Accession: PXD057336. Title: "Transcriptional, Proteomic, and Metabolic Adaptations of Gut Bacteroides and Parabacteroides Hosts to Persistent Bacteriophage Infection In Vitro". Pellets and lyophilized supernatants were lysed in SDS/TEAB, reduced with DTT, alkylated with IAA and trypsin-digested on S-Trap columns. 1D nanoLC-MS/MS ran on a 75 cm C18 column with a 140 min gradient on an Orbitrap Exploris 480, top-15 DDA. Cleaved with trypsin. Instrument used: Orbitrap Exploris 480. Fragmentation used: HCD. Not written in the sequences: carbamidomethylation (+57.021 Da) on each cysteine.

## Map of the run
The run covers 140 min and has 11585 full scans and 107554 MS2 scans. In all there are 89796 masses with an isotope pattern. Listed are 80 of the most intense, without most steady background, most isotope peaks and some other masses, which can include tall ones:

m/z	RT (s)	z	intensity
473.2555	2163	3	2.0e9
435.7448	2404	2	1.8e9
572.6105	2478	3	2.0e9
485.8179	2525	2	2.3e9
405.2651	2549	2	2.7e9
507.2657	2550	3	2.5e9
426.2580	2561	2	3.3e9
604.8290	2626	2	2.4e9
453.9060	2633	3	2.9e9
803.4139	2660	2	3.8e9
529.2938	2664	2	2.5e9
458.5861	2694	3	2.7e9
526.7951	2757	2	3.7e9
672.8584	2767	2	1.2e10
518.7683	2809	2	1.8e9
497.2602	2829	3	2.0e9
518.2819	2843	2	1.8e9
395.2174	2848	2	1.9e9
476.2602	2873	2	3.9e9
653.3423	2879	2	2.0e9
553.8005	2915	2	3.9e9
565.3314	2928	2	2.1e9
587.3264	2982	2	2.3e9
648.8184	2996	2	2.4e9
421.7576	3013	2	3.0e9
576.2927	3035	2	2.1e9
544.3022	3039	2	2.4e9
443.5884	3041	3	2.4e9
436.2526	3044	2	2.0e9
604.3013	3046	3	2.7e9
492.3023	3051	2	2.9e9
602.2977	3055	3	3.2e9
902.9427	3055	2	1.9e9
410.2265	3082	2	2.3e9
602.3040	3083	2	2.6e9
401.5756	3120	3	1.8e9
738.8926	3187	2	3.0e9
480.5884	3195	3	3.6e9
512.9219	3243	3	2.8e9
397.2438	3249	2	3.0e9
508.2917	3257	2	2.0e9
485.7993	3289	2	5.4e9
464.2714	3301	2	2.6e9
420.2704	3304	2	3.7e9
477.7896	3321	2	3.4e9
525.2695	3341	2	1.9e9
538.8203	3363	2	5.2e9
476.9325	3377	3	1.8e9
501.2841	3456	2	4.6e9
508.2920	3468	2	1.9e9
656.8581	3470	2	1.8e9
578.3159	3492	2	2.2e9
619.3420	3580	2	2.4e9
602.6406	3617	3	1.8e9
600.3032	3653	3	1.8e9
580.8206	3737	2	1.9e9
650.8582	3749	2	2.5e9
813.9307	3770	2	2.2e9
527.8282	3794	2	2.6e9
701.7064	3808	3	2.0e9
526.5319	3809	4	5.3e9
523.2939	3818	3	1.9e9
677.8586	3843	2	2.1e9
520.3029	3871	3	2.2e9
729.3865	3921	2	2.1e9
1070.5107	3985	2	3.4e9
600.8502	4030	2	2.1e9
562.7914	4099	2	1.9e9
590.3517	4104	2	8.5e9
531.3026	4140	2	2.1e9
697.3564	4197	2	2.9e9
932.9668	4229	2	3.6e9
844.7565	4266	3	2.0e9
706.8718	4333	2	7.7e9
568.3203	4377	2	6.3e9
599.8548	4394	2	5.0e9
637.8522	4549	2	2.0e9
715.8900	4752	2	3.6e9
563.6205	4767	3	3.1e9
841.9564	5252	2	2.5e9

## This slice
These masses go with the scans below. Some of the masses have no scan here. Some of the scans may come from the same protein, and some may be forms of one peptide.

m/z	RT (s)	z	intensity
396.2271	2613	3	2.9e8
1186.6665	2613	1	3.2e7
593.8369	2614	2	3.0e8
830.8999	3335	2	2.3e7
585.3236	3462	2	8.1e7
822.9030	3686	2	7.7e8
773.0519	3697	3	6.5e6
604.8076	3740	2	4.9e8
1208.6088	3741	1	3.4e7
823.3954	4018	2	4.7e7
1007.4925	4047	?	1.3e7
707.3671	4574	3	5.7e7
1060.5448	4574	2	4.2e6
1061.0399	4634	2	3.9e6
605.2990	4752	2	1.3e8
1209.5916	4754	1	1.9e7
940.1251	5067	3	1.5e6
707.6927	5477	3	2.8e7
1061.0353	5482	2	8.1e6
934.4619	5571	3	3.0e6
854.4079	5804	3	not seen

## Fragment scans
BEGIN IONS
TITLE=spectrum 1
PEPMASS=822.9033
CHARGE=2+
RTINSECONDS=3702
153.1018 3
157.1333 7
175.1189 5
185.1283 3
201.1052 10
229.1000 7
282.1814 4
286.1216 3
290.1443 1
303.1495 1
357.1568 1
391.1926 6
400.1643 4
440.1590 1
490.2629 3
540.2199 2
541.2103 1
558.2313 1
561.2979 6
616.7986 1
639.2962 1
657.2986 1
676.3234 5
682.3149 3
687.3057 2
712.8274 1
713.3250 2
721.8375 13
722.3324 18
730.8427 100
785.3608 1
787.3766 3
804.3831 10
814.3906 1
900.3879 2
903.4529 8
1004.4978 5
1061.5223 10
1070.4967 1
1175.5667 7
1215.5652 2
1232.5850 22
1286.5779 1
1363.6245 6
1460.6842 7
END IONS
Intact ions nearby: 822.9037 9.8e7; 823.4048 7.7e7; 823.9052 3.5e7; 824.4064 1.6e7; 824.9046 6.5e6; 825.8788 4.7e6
Putative peptide: ALPMGNGTVQDAVTDR
Est. probability: 99%
Peaks accounted for:
730.84 y14 2+
1232.59 y12
722.33 y14-NH3 2+
721.84 y14-H2O 2+
1061.52 y10
201.11 internal PM-CO
804.38 y7
903.45 y8
1460.68 y14
229.10 internal PM
157.13 a2
1175.57 y11
561.30 y5
391.19 y3
1363.62 y13
676.32 y6
1004.50 y9
175.12 y1
400.16 internal PMGN
282.18 b3
185.13 b2
286.12 internal PMG
787.38 y15 2+
490.26 y4
682.31 y13 2+
1215.57 y12-NH3
558.23 internal PMGNGT
814.39 precursor-NH3 2+
616.80 y12 2+
290.14 y2

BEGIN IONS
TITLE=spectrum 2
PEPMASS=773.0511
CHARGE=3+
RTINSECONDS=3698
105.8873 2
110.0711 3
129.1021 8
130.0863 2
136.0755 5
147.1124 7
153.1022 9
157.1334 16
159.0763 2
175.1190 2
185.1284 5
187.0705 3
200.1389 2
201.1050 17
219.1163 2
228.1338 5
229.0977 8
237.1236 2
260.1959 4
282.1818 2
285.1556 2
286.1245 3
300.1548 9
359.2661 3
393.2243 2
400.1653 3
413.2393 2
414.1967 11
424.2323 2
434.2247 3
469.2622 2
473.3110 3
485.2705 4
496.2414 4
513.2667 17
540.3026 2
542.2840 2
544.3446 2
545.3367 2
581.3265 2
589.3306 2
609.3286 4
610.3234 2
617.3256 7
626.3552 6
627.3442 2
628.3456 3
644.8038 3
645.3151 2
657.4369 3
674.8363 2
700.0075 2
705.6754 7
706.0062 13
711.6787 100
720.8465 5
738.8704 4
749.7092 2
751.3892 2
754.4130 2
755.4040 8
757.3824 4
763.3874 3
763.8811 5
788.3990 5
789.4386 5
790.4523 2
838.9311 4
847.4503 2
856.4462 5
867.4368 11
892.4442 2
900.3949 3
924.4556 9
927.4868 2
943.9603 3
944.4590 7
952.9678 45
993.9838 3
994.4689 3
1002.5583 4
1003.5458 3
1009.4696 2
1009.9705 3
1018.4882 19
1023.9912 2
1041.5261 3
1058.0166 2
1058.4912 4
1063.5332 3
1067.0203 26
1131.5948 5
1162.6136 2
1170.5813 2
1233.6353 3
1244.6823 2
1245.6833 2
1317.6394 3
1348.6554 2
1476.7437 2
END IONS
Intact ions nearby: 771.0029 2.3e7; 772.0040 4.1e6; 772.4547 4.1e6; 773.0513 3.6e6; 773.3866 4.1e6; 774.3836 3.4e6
Against scan 1, the neutral mass is about 672.34 Da heavier. Shared peaks include scan 1's b2 and b3. Moved by the same mass: scan 1's y1 to 847.45 (y8 here), y3 to 1063.53 (y10 here), y4 to 1162.61 (y11 here), y5 to 1233.64 (y12 here), y6 to 1348.66 (y13 here).
Putative peptide: ALPMGNGTVQDAVTDRSGITGEK
Est. probability: 99%
Peaks accounted for:
711.68 y21 3+
952.97 y19 2+
1067.02 y21 2+
1018.49 y20 2+
157.13 a2
867.44 y17 2+
414.20 internal VQDA
924.46 y18 2+
129.10 y1-H2O
944.46 y19-NH3 2+
147.11 y1
617.33 y12 2+
788.40 y15 2+
185.13 b2
1058.49 y21-NH3 2+
738.87 y14 2+
838.93 y16 2+
400.17 internal PMGN
1233.64 y12
1063.53 y10
1009.97 y20-NH3 2+
943.96 y19-H2O 2+
434.22 y4
282.18 b3
1162.61 y11
130.09 y1-NH3
1058.02 y21-H2O 2+
847.45 y8
1009.47 y20-H2O 2+
1348.66 y13
1476.74 y14
424.23 y8 2+
674.84 y13 2+

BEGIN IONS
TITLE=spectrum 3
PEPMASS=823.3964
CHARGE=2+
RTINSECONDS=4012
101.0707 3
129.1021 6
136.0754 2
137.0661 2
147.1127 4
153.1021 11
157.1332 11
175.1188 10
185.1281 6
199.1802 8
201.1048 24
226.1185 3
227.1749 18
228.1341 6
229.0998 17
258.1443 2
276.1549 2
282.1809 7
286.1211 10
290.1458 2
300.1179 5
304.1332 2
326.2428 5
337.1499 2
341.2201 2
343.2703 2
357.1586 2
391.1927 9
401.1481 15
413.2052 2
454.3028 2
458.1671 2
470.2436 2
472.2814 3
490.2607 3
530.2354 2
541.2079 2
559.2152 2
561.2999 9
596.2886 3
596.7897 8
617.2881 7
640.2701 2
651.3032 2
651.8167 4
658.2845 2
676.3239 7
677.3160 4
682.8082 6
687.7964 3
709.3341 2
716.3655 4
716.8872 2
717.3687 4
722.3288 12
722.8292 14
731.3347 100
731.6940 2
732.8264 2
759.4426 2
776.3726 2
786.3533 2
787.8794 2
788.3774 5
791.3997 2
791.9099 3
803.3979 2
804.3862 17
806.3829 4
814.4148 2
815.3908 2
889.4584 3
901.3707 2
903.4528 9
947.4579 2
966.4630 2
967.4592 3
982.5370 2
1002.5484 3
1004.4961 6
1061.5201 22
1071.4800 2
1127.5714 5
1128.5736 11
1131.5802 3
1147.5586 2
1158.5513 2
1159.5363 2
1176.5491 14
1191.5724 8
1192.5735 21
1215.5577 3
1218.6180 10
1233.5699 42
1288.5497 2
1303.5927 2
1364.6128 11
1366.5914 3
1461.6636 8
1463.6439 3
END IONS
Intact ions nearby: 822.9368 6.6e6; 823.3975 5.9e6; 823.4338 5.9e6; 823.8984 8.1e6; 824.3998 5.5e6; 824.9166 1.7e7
Compared with scan 1, this peptide measures about 0.99 Da heavier. Recurring here: that scan's y3, y4, y5, y6, y7, y8, y9 and y10. Moved by the same mass, divided by the ion's charge: scan 1's y11 to 1176.55, y12 to 1233.57, y12 2+ to 617.29, y13 to 1364.61, y13 2+ to 682.81.
Putative peptide: ALPMGN[+0.9840]GTVQDAVTDR
Est. probability: 99%
Peaks accounted for:
731.33 y14 2+
1233.57 y12
201.10 internal PM-CO
1061.52 y10
804.39 y7
229.10 internal PM
401.15 internal PMGN[+0.9840]
1176.55 y11
722.83 y14-H2O 2+ iso1
722.33 y14-H2O 2+
157.13 a2
1364.61 y13
286.12 internal PMG
175.12 y1
561.30 y5
391.19 y3
903.45 y8
1461.66 y14
676.32 y6
617.29 y12 2+
282.18 b3
228.13 internal VQ
682.81 y13 2+
185.13 b2
1004.50 y9
490.26 y4
101.07 imm. Q
1215.56 y12-H2O
290.15 y2
458.17 internal PMGN[+0.9840]G
787.88 y15 2+
470.24 b5
559.22 internal PMGN[+0.9840]GT
258.14 internal GTV

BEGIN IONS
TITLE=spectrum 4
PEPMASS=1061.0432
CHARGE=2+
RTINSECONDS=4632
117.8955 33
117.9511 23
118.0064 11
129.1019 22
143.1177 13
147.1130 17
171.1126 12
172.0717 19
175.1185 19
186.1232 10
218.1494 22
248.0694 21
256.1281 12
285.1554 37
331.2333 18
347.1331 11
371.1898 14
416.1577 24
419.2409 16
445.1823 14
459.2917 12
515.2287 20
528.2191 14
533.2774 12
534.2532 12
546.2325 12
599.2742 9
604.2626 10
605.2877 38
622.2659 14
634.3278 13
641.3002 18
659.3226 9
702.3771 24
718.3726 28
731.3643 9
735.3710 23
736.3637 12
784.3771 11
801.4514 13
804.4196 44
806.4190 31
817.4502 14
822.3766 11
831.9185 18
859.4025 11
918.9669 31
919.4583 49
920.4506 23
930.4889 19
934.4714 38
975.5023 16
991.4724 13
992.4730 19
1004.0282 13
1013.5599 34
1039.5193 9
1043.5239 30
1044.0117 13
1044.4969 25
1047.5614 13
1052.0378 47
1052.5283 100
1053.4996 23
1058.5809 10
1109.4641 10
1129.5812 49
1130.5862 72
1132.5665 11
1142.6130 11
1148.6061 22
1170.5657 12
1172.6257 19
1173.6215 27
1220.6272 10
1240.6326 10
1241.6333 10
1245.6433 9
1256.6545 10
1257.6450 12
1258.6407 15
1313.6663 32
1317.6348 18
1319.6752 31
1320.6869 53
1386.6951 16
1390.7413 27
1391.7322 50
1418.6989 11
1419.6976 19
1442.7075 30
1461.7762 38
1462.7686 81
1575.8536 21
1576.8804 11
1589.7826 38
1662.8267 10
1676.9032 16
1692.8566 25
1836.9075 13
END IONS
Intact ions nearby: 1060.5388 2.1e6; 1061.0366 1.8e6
Putative peptide: NGLCTIAAFN[+0.9840]KEVNEQLAK
Est. probability: 95%
Peaks accounted for:
1052.53 precursor-NH3 2+
1462.77 y13
1320.69 y11
1391.73 y12
1052.04 precursor-H2O 2+
285.16 b3
918.97 y16 2+
1173.62 y10
702.38 y6
218.15 y2
129.10 y1-H2O
1575.85 y14
1419.70 b13
930.49 y8
172.07 b2
331.23 y3
641.30 b6-H2O
147.11 y1
1676.90 y15
975.50 y17 2+
445.18 b4
371.19 internal EQL
528.22 b5-H2O
1836.91 y16
801.45 y7
1004.03 y18 2+
459.29 y4
546.23 b5
784.38 b8-NH3
1058.58 y9
659.32 b6

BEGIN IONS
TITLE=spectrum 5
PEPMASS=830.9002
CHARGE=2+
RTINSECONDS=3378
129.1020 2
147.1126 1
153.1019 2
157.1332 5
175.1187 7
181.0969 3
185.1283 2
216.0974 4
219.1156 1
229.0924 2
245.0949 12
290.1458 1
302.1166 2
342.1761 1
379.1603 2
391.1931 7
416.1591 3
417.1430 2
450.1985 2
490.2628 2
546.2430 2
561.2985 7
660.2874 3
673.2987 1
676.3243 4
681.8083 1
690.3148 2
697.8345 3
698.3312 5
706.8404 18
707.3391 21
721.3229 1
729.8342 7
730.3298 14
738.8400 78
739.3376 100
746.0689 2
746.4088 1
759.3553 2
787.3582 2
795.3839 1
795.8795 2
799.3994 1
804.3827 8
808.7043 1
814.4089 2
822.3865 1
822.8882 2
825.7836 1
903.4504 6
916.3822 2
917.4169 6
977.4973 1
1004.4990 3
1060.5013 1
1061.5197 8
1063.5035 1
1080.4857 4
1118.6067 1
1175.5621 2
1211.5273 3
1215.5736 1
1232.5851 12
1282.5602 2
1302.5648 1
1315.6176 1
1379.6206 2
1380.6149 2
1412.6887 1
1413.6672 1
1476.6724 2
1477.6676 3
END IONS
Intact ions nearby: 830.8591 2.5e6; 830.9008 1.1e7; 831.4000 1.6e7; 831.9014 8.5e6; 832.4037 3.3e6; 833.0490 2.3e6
Against scan 1, this peptide measures about 15.99 Da heavier. Recurring here: that scan's y5, y6, y7, y8, y9, y10, y11 and y12. Shifted by that mass, divided by the ion's charge: scan 1's y13 to 1379.62, y13 2+ to 690.31, y14 to 1476.67, y14 2+ to 738.84, y15 2+ to 795.38.
Putative peptide: ALPM[+15.9949]GNGTVQDAVTDR
Est. probability: 99%
Peaks accounted for:
739.34 y14 2+ iso1
738.84 y14 2+
707.34 y14-CH4SO 2+ iso1
706.84 y14-CH4SO 2+
730.33 y14-NH3 2+
245.09 internal PM[+15.9949]
1232.59 y12
1061.52 y10
804.38 y7
729.83 y14-H2O 2+
391.19 y3
175.12 y1
561.30 y5
903.45 y8
157.13 a2
676.32 y6
1477.67 y14 iso1
1004.50 y9
416.16 internal PM[+15.9949]GN
1175.56 y11
490.26 y4
1476.67 y14
302.12 internal PM[+15.9949]G
1380.61 y13 iso1
185.13 b2
229.09 internal GNG
690.31 y13 2+
1379.62 y13
822.89 precursor-NH3 2+ iso1
795.88 y15 2+ iso1
787.36 y7-NH3
290.15 y2
822.39 precursor-NH3 2+
795.38 y15 2+
1315.62 y13-CH4SO
Probable co-eluting peptide: TNYAMYSAVNPNCR (2+, m/z 830.86): b2 216.10, b3 379.16, b4 450.20, y4 546.24, y5 660.29, y6 759.36, y9 1080.49, y10 1211.53, y11 1282.56

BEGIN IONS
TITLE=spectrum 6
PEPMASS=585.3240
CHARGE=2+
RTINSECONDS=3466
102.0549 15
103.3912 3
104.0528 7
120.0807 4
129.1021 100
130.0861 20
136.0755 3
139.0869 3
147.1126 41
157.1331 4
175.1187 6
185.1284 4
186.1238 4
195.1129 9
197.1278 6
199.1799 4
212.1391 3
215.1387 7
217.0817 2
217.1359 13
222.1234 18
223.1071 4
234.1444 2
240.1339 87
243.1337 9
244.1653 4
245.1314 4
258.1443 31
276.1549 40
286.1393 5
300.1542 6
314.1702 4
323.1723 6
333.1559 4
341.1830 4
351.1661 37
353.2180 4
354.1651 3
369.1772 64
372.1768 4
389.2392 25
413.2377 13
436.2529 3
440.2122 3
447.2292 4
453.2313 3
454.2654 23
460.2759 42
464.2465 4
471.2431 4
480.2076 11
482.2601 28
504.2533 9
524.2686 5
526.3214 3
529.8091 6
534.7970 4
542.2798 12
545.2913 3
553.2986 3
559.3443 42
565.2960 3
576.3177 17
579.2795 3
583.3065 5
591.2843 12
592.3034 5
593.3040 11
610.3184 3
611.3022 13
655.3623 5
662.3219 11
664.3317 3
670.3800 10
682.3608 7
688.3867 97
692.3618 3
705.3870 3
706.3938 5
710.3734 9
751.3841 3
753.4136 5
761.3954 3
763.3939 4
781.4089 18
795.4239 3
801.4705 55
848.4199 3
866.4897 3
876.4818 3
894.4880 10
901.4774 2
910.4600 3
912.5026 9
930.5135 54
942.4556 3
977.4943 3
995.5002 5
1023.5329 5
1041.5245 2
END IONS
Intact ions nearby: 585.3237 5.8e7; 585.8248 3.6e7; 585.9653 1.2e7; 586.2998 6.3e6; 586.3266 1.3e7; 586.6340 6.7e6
Putative peptide: [-17.0265]-QKEIEVAIEK
Est. probability: 99%
Peaks accounted for:
129.10 y1-H2O
688.39 y6
240.13 b2
369.18 b3
801.47 y7
930.51 y8
460.28 y4
559.34 y5
147.11 y1
276.15 y2
351.17 b3-H2O
258.14 y2-H2O
482.26 b4
389.24 y3
454.27 a4
130.09 y1-NH3
222.12 b2-H2O
781.41 b7
576.32 precursor-H2O 2+
102.05 imm. E
611.30 b5
413.24 internal IEVA
894.49 b8
670.38 y6-H2O
710.37 b6
912.50 y8-H2O
243.13 internal EI
215.14 internal EI-CO
300.15 internal EVA
529.81 y9 2+
753.41 a7
1023.53 b9
583.31 a5
372.18 internal EIE
464.25 b4-H2O
341.18 a3
223.11 b2-NH3
185.13 internal AI
763.39 b7-H2O
314.17 internal AIE
157.13 internal AI-CO
471.24 internal EIEV
692.36 b6-H2O
354.17 internal EIE-H2O
876.48 b8-H2O
212.14 a2
Probable co-eluting peptide: MLAGKPYFSVASGGGTGR (3+, m/z 585.96): y1 175.12, b2 245.13, y5 447.23, y6 504.25, y7 591.28, y8 662.32, b7 761.40, y10 848.42, b9 995.50

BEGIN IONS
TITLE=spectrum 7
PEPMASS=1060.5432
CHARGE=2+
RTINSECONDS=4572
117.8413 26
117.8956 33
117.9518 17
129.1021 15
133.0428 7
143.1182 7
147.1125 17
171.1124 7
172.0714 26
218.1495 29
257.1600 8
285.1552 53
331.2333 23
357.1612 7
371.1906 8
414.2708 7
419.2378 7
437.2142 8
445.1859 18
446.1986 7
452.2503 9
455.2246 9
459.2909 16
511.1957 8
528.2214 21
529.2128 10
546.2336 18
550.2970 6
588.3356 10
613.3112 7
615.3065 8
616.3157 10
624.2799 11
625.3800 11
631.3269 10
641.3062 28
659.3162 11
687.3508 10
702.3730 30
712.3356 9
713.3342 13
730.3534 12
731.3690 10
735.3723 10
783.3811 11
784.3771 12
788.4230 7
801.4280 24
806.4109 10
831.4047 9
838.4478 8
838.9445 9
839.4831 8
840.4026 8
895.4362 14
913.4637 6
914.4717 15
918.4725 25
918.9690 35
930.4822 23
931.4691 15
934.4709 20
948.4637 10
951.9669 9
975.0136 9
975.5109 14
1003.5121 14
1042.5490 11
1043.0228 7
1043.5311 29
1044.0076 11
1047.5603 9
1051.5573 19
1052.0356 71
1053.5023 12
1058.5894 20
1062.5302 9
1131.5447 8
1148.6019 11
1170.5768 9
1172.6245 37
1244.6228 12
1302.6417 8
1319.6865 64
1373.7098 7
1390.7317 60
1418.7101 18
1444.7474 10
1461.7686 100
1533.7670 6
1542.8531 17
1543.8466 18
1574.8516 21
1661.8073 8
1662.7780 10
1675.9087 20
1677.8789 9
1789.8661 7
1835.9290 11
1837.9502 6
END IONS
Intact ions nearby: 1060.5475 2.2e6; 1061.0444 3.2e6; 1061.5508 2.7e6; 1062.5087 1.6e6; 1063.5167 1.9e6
Compared with scan 4, the neutral mass is about 1.00 Da lighter. Recurring here: scan 4's b6, y1, y2, y3, y4, y6, y8 and y9. Moved by the same mass: scan 4's b13 to 1418.71, y10 to 1172.62, y11 to 1319.69, y12 to 1390.73, y13 to 1461.77.
Putative peptide: NGLCTIAAFNKEVNEQLAK
Est. probability: 99%
Peaks accounted for:
1461.77 y13
1052.04 precursor-NH3 2+
1319.69 y11
1390.73 y12
285.16 b3
1172.62 y10
918.97 y16 2+ iso1
702.37 y6
218.15 y2
641.31 b6-H2O
172.07 b2
918.47 y16 2+
331.23 y3
930.48 y8
528.22 b5-H2O
1574.85 y14
1675.91 y15
1058.59 y9
546.23 b5
445.19 b4
1418.71 b13
147.11 y1
459.29 y4
129.10 y1-H2O
975.51 y17 2+ iso1
895.44 b16 2+
1003.51 y18 2+
713.33 b7-NH3
730.35 b7
659.32 b6
1835.93 y16
783.38 b8-H2O
631.33 a6
948.46 b9
1444.75 y13-NH3
529.21 b5-NH3
588.34 y5
687.35 y12-NH3 2+
951.97 b17 2+
712.34 b7-H2O
975.01 y17 2+
831.40 b15 2+
838.94 y15 2+ iso1
371.19 internal EQL
1661.81 b15
257.16 a3
838.45 y15 2+
1789.87 b16
171.11 internal GL
133.04 imm. C(cam)
1373.71 y12-NH3
143.12 internal GL-CO
913.46 y8-NH3

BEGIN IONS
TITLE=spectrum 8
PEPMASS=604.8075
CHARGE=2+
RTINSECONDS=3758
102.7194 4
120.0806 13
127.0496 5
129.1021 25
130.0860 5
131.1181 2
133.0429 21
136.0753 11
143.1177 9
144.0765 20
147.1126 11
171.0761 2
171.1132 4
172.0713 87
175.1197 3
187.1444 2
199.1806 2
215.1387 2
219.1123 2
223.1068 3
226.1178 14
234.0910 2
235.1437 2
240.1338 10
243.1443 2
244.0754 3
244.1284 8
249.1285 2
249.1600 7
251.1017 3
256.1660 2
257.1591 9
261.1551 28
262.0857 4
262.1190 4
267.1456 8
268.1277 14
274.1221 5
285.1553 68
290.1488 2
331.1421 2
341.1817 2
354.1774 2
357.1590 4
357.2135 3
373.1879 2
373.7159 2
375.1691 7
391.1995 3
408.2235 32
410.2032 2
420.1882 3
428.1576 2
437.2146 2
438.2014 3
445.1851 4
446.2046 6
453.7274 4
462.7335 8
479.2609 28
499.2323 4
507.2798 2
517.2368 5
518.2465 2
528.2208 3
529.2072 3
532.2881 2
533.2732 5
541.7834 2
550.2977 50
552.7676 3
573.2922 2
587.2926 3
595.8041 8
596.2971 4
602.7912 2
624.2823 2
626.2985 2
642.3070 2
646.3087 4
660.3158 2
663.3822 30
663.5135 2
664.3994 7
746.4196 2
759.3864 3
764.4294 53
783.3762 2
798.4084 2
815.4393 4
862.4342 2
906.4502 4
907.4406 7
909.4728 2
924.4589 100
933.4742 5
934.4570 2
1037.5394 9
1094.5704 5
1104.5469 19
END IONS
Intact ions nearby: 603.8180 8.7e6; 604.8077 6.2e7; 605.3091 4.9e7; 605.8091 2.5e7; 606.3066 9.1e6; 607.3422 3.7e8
Relative to scan 7, the neutral mass is about 911.47 Da lighter. Recurring here: that scan's b2, b3, b4 and y1. Moved by the same mass: that scan's y10 to 261.16 (y2 here), y11 to 408.22 (y3 here), y12 to 479.26 (y4 here), y13 to 550.30 (y5 here), y14 to 663.38 (y6 here).
Putative peptide: NGLCTIAAFNK
Est. probability: 99%
Peaks accounted for:
924.46 y8
172.07 b2
285.16 b3
764.43 y7
550.30 y5
408.22 y3
663.38 y6
479.26 y4
261.16 y2
129.10 y1-H2O
133.04 imm. C(cam)
144.08 a2
268.13 b3-NH3
120.08 imm. F
147.11 y1
1037.54 y9
143.12 internal GL-CO
257.16 a3
244.13 y2-NH3
462.73 y8 2+
595.80 precursor-H2O 2+
267.15 b3-H2O
907.44 y8-NH3
375.17 internal LCT
446.20 internal CTIA
274.12 internal LC
130.09 y1-NH3
1094.57 y10
533.27 y5-NH3
357.16 internal LCT-H2O
906.45 y8-H2O
262.09 internal CT
453.73 y8-H2O 2+
262.12 internal FN
171.11 internal GL
596.30 precursor-NH3 2+
445.19 b4
357.21 internal TIAA
244.08 internal CT-H2O
529.21 b5-NH3
528.22 b5-H2O
391.20 y3-NH3
234.09 internal CT-CO
331.14 internal GLC
783.38 b8-H2O
215.14 internal TI
290.15 internal AAF
187.14 internal TI-CO
243.14 y2-H2O
219.11 internal AF
256.17 internal IAA
428.16 b4-NH3
373.72 y7-H2O 2+
746.42 y7-H2O

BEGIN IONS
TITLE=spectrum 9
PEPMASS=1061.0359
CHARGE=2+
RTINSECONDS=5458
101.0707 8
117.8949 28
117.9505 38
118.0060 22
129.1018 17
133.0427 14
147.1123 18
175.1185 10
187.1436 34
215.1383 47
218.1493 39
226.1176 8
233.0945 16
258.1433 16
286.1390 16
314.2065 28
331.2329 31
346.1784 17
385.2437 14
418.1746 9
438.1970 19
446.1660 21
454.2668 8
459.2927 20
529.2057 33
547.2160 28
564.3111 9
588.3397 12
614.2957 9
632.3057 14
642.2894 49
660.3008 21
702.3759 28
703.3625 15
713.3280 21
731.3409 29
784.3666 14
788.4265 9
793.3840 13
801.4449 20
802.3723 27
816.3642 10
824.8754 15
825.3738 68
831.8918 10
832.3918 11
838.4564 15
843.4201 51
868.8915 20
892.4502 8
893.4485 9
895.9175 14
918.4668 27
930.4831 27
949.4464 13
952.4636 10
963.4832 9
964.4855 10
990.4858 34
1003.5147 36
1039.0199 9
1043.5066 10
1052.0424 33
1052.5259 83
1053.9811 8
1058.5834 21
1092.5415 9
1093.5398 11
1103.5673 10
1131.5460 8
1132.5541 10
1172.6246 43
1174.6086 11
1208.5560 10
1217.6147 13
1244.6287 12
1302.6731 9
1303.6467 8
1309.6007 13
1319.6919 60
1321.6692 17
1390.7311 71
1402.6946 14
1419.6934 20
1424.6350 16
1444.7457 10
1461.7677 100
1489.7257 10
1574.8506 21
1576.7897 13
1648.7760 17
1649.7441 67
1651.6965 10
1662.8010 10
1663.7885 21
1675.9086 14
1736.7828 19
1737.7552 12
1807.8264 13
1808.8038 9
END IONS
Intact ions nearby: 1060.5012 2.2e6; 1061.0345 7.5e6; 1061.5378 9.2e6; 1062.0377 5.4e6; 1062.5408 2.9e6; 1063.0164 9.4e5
The same precursor as scan 4, but 14 min later. A modification may sit on another residue here, which would move the fragments between the two sites. Recurring here: that scan's y1, y2, y3, y4, y6, y7, y8 and y9.
Putative peptide: N[+0.9840]GLCTIAAFNKEVNEQLAK
Est. probability: 99%
Peaks accounted for:
1461.77 y13
1052.53 precursor-NH3 2+
1390.73 y12
1319.69 y11
642.29 b6-H2O
215.14 internal TI
1172.62 y10
218.15 y2
1003.51 y18 2+
187.14 internal TI-CO
529.21 b5-H2O
331.23 y3
731.34 b7
702.38 y6
547.22 b5
314.21 y3-NH3
802.37 b8
918.47 y16 2+
930.48 y8
1574.85 y14
446.17 b4
660.30 b6
1058.58 y9
713.33 b7-H2O
459.29 y4
1419.69 b13
801.44 y7
147.11 y1
129.10 y1-H2O
286.14 b3
258.14 a3
838.46 y15 2+
1675.91 y15
133.04 imm. C(cam)
632.31 a6
784.37 b8-H2O
895.92 b16 2+
949.45 b9
588.34 y5
832.39 b15 2+ iso1
1444.75 y13-NH3
952.46 b17 2+
831.89 b15 2+
418.17 a4
1302.67 y11-NH3
101.07 imm. Q

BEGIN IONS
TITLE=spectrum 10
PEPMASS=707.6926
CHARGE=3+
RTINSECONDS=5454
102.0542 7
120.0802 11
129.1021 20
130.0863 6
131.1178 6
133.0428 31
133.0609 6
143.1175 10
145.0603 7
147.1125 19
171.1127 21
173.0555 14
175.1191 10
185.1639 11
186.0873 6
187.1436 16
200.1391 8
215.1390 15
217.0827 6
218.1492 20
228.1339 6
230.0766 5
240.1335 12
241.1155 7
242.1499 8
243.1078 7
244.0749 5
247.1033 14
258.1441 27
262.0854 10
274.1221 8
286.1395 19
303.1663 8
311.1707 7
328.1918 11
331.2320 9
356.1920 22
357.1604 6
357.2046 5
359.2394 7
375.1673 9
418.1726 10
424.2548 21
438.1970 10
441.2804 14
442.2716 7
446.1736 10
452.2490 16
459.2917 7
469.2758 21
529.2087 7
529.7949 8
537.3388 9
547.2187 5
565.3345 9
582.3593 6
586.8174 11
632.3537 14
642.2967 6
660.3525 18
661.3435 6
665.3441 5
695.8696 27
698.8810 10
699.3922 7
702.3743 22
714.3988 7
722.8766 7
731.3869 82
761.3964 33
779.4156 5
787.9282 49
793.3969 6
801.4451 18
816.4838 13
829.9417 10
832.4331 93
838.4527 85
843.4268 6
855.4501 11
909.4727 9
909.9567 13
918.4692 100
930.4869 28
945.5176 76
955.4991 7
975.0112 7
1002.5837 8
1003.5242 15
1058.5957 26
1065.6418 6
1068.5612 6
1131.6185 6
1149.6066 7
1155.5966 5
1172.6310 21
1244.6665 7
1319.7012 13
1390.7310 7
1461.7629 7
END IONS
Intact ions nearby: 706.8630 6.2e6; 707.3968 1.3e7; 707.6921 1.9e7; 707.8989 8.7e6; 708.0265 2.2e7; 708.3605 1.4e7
Same neutral mass as scan 9, in a different charge state and at about the same time. Recurring here: that scan's y8, y10, y11, y12, y13, y15 2+, y16 2+ and y18 2+.
Putative peptide: N[+0.9840]GLCTIAAFNKEVNEQLAK
Est. probability: 98%
Peaks accounted for:
918.47 y16 2+
838.45 y15 2+
731.39 y13 2+
787.93 y14 2+
133.04 imm. C(cam)
930.49 y8
258.14 a3
695.87 y12 2+
702.37 y6
1172.63 y10
171.11 internal GL
218.15 y2
129.10 y1-H2O
147.11 y1
286.14 b3
660.35 y11 2+
801.45 y7
187.14 internal TI-CO
215.14 internal TI
1003.52 y18 2+
173.06 b2
441.28 y4-H2O
1319.70 y11
909.96 y16-NH3 2+
120.08 imm. F
586.82 y10 2+
262.09 internal CT
418.17 a4
829.94 y15-NH3 2+
143.12 internal GL-CO
446.17 b4
331.23 y3
375.17 internal LCT
274.12 internal LC
529.79 y9 2+
200.14 y2-H2O
242.15 internal QL
145.06 a2
529.21 b5-H2O
722.88 y13-NH3 2+
1390.73 y12
1461.76 y13
459.29 y4
102.05 imm. E
975.01 y17 2+
357.16 internal LCT-H2O
642.30 b6-H2O
130.09 y1-NH3
547.22 b5
244.07 internal CT-H2O
1155.60 y10-NH3
779.42 y14-NH3 2+

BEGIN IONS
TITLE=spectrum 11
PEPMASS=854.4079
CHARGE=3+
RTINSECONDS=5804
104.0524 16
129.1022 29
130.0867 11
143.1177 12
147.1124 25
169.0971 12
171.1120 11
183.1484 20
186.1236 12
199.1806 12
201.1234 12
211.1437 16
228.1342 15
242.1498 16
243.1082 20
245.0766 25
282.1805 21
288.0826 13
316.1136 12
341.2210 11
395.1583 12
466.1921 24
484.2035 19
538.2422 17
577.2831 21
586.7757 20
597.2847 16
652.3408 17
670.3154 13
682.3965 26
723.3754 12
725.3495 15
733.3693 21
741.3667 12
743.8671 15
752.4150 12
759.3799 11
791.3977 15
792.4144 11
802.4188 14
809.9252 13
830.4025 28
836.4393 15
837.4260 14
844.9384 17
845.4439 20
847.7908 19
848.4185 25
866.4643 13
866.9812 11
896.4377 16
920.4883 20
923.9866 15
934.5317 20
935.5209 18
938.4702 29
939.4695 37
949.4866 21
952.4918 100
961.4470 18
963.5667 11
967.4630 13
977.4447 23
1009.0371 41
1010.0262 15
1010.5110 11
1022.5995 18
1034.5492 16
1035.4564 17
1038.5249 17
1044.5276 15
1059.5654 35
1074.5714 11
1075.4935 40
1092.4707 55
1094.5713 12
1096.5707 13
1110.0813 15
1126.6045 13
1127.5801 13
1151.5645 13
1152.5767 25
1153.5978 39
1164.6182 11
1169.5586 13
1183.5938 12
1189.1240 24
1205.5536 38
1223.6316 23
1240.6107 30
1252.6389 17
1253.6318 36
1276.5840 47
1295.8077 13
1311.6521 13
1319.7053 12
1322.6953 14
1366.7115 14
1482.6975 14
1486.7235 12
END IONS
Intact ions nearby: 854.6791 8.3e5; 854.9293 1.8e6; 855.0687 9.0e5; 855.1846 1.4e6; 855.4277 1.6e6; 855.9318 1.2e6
Putative peptide: EVAM[+15.9949]QIAAMNPLAIDEDGVSEDVK
Est. probability: 90%
Peaks accounted for:
1092.47 y10
1276.58 y12
1075.49 b10
1205.55 y11
129.10 y1-H2O
830.40 b8
147.11 y1
977.44 y9
733.37 y7
577.28 y5
282.18 internal PLA
961.45 b9
104.05 imm. M
743.87 y14 2+
670.32 b6-H2O
201.12 a2
741.37 b7-H2O
1486.72 y14
759.38 b7
130.09 y1-NH3
Probable co-eluting peptide: EDAPAIQNQAASTTLGDIDALAALKEQM[+15.9949]EAGKK (4+, m/z 854.43): b2 245.08, b3 316.11, b5 484.20, b6 597.28, b7 725.35, y12 1319.71

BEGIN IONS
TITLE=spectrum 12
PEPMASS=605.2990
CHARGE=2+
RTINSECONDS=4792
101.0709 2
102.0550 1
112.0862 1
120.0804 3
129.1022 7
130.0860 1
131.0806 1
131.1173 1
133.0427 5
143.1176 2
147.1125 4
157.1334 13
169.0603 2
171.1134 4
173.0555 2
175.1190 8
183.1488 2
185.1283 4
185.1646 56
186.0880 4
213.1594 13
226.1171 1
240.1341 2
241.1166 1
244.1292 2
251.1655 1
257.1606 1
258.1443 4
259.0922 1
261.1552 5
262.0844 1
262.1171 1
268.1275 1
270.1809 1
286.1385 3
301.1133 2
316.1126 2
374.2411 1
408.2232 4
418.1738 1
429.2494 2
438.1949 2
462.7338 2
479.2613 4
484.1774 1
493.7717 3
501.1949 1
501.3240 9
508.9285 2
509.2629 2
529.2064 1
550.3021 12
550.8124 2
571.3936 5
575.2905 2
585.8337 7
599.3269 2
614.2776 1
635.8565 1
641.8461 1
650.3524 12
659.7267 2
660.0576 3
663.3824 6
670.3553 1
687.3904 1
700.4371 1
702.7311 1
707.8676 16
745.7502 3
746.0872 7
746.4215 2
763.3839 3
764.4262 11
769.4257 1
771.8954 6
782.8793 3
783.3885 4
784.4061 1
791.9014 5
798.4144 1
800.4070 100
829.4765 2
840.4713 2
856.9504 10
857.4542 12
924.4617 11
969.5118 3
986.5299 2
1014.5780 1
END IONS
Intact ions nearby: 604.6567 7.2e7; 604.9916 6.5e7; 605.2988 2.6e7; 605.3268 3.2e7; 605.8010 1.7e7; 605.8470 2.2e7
Compared with scan 8, the neutral mass is about 0.98 Da heavier. Recurring here: scan 8's y2, y3, y4, y5, y6, y7, y8 and y8 2+. Moved by the same mass: that scan's b2 to 173.06, b3 to 286.14.
Putative peptide: N[+0.9840]GLCTIAAFNK
Est. probability: 98%
Peaks accounted for:
550.30 y5
764.43 y7
924.46 y8
129.10 y1-H2O
663.38 y6
261.16 y2
133.04 imm. C(cam)
479.26 y4
408.22 y3
258.14 a3
147.11 y1
286.14 b3
120.08 imm. F
746.42 y7-H2O
173.06 b2
244.13 y2-NH3
462.73 y8 2+
130.09 y1-NH3
529.21 b5-H2O
268.13 b3-H2O

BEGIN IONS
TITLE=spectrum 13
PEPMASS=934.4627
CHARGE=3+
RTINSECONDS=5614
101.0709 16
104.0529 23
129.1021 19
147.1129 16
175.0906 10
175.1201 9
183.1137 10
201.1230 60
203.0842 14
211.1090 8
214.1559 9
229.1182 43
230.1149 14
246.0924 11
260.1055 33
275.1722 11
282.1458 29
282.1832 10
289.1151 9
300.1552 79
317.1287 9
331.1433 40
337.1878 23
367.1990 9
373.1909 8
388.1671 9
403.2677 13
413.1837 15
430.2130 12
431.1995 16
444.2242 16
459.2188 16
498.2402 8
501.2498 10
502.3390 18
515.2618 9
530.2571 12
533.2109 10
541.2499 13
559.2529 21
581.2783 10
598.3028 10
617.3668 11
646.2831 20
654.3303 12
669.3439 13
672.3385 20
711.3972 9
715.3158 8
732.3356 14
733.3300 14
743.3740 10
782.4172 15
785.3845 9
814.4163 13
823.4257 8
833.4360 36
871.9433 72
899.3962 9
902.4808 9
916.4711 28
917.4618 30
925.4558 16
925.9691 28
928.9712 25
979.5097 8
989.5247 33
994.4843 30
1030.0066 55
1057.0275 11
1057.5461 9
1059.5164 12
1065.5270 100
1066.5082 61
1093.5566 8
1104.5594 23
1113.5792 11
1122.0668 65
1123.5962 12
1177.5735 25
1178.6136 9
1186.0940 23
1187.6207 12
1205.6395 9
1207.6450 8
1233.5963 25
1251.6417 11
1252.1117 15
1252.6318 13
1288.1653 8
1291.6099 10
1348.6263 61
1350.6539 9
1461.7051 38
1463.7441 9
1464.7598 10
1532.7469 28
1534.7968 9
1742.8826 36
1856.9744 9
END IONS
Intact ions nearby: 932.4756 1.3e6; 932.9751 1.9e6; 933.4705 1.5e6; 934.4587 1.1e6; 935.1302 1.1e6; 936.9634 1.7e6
Putative peptide: EVAMQIAAMNPLAIDEDGVSEDVKQK
Est. probability: 99%
Peaks accounted for:
1065.53 y20 2+
300.16 b3
871.94 y16 2+
1122.07 y21 2+
1348.63 y12
201.12 a2
1030.01 y19 2+
229.12 b2
331.14 internal AMQ
1461.71 y13
1742.88 y16
833.44 y7
260.11 internal MQ
989.52 y9
994.48 y18 2+
282.15 b3-H2O
1532.75 y14
928.97 y17 2+
1233.60 y11
1177.57 y22-NH3 2+
1104.56 y10
104.05 imm. M
1186.09 y22 2+
559.25 b5
672.34 b6
129.10 y1-H2O
502.34 y4
431.20 b4
147.11 y1
101.07 imm. Q
413.18 b4-H2O
203.08 internal AM
814.42 b8
541.25 b5-H2O
403.27 y3
654.33 b6-H2O
430.21 internal VAMQ
246.09 internal MN
617.37 y5
275.17 y2
1251.64 b12-H2O
282.18 internal PLA
175.09 internal AM-CO
743.37 b7
388.17 internal AAMN
317.13 internal AMN
823.43 y15 2+
211.11 b2-H2O
373.19 internal MQI

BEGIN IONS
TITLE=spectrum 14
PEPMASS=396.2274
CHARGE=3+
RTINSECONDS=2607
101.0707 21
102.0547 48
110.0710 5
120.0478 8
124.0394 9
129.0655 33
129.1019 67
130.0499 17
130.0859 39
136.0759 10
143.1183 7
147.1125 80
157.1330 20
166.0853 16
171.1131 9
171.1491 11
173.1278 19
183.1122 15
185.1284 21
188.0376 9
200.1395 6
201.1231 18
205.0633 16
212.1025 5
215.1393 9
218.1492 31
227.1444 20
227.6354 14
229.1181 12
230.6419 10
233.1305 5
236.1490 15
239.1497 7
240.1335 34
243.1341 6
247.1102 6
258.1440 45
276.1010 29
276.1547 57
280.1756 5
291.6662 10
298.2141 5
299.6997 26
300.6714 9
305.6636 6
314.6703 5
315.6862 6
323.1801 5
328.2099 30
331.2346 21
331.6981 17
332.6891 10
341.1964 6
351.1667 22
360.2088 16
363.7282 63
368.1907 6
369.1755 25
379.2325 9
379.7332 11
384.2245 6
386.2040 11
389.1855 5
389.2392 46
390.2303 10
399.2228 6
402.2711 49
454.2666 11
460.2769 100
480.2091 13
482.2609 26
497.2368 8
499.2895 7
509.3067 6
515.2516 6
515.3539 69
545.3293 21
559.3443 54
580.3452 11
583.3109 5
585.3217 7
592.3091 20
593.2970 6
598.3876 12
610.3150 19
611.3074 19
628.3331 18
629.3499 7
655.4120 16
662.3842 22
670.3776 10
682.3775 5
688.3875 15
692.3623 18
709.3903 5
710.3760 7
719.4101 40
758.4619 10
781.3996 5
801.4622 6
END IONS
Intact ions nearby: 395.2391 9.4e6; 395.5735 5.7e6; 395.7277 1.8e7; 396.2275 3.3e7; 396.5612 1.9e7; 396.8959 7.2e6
Against scan 6, the neutral mass is about 17.03 Da heavier. The peaks in common include that scan's y1, y2, y3, y4, y5, y6 and y7. Shifted by that mass: that scan's b3 to 386.20, b4 to 499.29, b5 to 628.33.
Putative peptide: QKEIEVAIEK
Est. probability: 99%
Peaks accounted for:
460.28 y4
147.11 y1
129.10 y1-H2O
276.15 y2
559.34 y5
102.05 imm. E
389.24 y3
258.14 y2-H2O
130.09 y1-NH3
240.13 b2-NH3
482.26 b4-NH3
369.18 b3-NH3
101.07 a1
611.31 b5-NH3
610.32 b5-H2O
628.33 b5
688.39 y6
386.20 b3
230.64 y4 2+
670.38 y6-H2O
710.38 b6-NH3
499.29 b4
239.15 b2-H2O
801.46 y7
368.19 b3-H2O
305.66 b5-H2O 2+
280.18 y5 2+
709.39 b6-H2O
781.40 b7-NH3
314.67 b5 2+
Probable co-eluting peptide: AGM[+15.9949]IALAK (2+, m/z 395.73): b2 129.07, y2 218.15, b3 276.10, y3 331.23, b4 389.19, y4 402.27, y5 515.35, y7 719.41

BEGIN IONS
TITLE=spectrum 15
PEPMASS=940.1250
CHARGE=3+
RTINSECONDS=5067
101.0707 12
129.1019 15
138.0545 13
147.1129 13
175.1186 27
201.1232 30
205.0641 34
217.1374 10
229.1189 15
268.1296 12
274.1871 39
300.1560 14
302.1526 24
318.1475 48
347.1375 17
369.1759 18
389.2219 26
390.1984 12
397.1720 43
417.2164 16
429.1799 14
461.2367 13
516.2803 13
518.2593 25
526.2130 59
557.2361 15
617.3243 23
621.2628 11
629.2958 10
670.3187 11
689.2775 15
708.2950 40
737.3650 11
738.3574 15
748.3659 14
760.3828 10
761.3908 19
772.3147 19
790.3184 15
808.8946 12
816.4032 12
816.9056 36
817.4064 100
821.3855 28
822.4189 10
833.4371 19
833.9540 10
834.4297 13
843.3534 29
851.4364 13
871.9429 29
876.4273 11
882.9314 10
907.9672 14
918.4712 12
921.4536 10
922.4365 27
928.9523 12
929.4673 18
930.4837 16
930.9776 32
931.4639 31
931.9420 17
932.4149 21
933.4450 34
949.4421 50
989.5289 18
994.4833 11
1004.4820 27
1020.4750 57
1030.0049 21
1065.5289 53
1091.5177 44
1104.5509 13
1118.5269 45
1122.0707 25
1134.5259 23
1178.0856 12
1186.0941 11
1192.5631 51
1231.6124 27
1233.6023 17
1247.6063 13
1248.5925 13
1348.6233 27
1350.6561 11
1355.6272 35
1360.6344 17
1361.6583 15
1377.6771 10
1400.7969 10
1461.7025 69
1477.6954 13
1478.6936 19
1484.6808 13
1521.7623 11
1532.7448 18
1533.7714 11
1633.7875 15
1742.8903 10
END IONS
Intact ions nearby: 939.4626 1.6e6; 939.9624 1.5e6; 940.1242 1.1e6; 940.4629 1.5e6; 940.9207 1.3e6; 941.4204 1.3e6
Putative peptide: EVAM[+15.9949]QIAAMNPLAIDEDGVSEDVKQK selected as M+1
Est. probability: 99%
Peaks accounted for:
817.41 y7-NH3 iso1
1461.70 y13
1065.53 y20 2+
318.15 internal VAM[+15.9949]
201.12 a2
871.94 y16 2+
1348.62 y12
1122.07 y21 2+
1030.00 y19 2+
833.44 y7
989.53 y9
1532.74 y14
347.14 internal AM[+15.9949]Q
1233.60 y11
417.22 y7 2+
129.10 y1-H2O
557.24 b5-H2O
229.12 b2
429.18 b4-H2O
300.16 b3
147.11 y1
1104.55 y10
101.07 imm. Q
928.95 y17 2+
816.40 y7-NH3
994.48 y18 2+
670.32 b6-H2O
1186.09 y22 2+
1742.89 y16

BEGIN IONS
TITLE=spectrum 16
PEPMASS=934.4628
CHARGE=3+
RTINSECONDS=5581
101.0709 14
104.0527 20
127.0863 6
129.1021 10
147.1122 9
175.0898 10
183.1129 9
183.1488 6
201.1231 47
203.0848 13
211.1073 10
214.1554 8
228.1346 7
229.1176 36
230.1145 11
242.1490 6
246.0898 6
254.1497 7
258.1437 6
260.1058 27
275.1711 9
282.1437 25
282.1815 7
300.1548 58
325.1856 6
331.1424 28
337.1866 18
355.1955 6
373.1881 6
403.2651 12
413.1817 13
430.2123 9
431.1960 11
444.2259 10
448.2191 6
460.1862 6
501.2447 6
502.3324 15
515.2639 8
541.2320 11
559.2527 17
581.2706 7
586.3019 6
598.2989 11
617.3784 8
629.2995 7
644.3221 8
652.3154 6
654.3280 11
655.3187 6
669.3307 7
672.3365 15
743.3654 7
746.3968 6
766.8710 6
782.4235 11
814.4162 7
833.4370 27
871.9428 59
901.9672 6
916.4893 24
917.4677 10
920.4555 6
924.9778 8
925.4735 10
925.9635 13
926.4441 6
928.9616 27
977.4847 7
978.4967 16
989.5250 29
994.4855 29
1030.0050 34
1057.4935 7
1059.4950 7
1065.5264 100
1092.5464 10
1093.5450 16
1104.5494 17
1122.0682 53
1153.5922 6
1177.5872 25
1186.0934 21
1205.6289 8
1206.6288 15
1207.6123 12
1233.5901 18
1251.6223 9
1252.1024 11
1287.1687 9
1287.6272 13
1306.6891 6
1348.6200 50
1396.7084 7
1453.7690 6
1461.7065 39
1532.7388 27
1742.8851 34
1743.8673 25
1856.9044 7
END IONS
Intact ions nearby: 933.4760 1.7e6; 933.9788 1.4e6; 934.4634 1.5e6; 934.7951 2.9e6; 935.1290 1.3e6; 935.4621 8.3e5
The same precursor as scan 13. Recurring here: scan 13's y16, y16 2+, y17 2+, y18 2+, y19 2+, y20 2+, y21 2+ and y22 2+.
Putative peptide: EVAMQIAAMNPLAIDEDGVSEDVKQK
Est. probability: 99%
Peaks accounted for:
1065.53 y20 2+
871.94 y16 2+
300.15 b3
1122.07 y21 2+
1348.62 y12
201.12 a2
1461.71 y13
229.12 b2
1030.01 y19 2+
1742.89 y16
994.49 y18 2+
989.53 y9
331.14 internal AMQ
833.44 y7
928.96 y17 2+
260.11 internal MQ
1532.74 y14
282.14 b3-H2O
1177.59 y22-NH3 2+
1186.09 y22 2+
104.05 imm. M
1233.59 y11
1104.55 y10
559.25 b5
672.34 b6
502.33 y4
101.07 imm. Q
413.18 b4-H2O
203.08 internal AM
403.27 y3
431.20 b4
654.33 b6-H2O
175.09 internal AM-CO
444.23 internal AMQI
211.11 b2-H2O
129.10 y1-H2O
1251.62 y23 2+
147.11 y1
430.21 internal VAMQ
275.17 y2
214.16 internal QI-CO
1856.90 y17
282.18 internal PLA
1059.50 b10
814.42 b8
743.37 b7
1453.77 b14
246.09 internal MN
242.15 internal QI
920.46 y17-NH3 2+
258.14 y2-NH3
325.19 internal NPL
766.87 y14 2+
746.40 y6
655.32 b6-NH3
373.19 internal MQI

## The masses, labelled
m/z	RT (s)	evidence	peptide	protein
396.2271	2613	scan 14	QKEIEVAIEK	tsf
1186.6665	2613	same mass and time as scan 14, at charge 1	QKEIEVAIEK	tsf
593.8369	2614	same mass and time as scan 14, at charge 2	QKEIEVAIEK	tsf
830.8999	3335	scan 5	ALPM[+15.9949]GNGTVQDAVTDR	tsf
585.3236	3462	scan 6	[-17.0265]-QKEIEVAIEK	tsf
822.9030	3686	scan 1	ALPMGNGTVQDAVTDR	tsf
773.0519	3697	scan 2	ALPMGNGTVQDAVTDRSGITGEK	tsf
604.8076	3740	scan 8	NGLCTIAAFNK	tsf
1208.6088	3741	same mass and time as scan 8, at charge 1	NGLCTIAAFNK	tsf
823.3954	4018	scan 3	ALPMGN[+0.9840]GTVQDAVTDR	tsf
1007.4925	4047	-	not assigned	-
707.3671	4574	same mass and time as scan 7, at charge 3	NGLCTIAAFNKEVNEQLAK	tsf
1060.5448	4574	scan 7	NGLCTIAAFNKEVNEQLAK	tsf
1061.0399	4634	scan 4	NGLCTIAAFN[+0.9840]KEVNEQLAK	tsf
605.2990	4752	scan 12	N[+0.9840]GLCTIAAFNK	tsf
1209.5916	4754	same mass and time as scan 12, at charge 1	N[+0.9840]GLCTIAAFNK	tsf
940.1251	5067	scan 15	EVAM[+15.9949]QIAAMNPLAIDEDGVSEDVKQK selected as M+1	tsf
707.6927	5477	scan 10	N[+0.9840]GLCTIAAFNKEVNEQLAK	tsf
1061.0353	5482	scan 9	N[+0.9840]GLCTIAAFNKEVNEQLAK	tsf
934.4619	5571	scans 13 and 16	EVAMQIAAMNPLAIDEDGVSEDVKQK	tsf
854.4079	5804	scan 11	EVAM[+15.9949]QIAAMNPLAIDEDGVSEDVK	tsf

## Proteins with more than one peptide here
- Scans 1, 2, 3, 4, 5, 6, 7, 8, 9, 10, 11, 12, 13, 14, 15 and 16: 7 peptides of Elongation factor Ts (tsf, A0A3E4I2N3, Bacteroides intestinalis). These scans cover residues 112-134 and 157-209 of its 330 residues.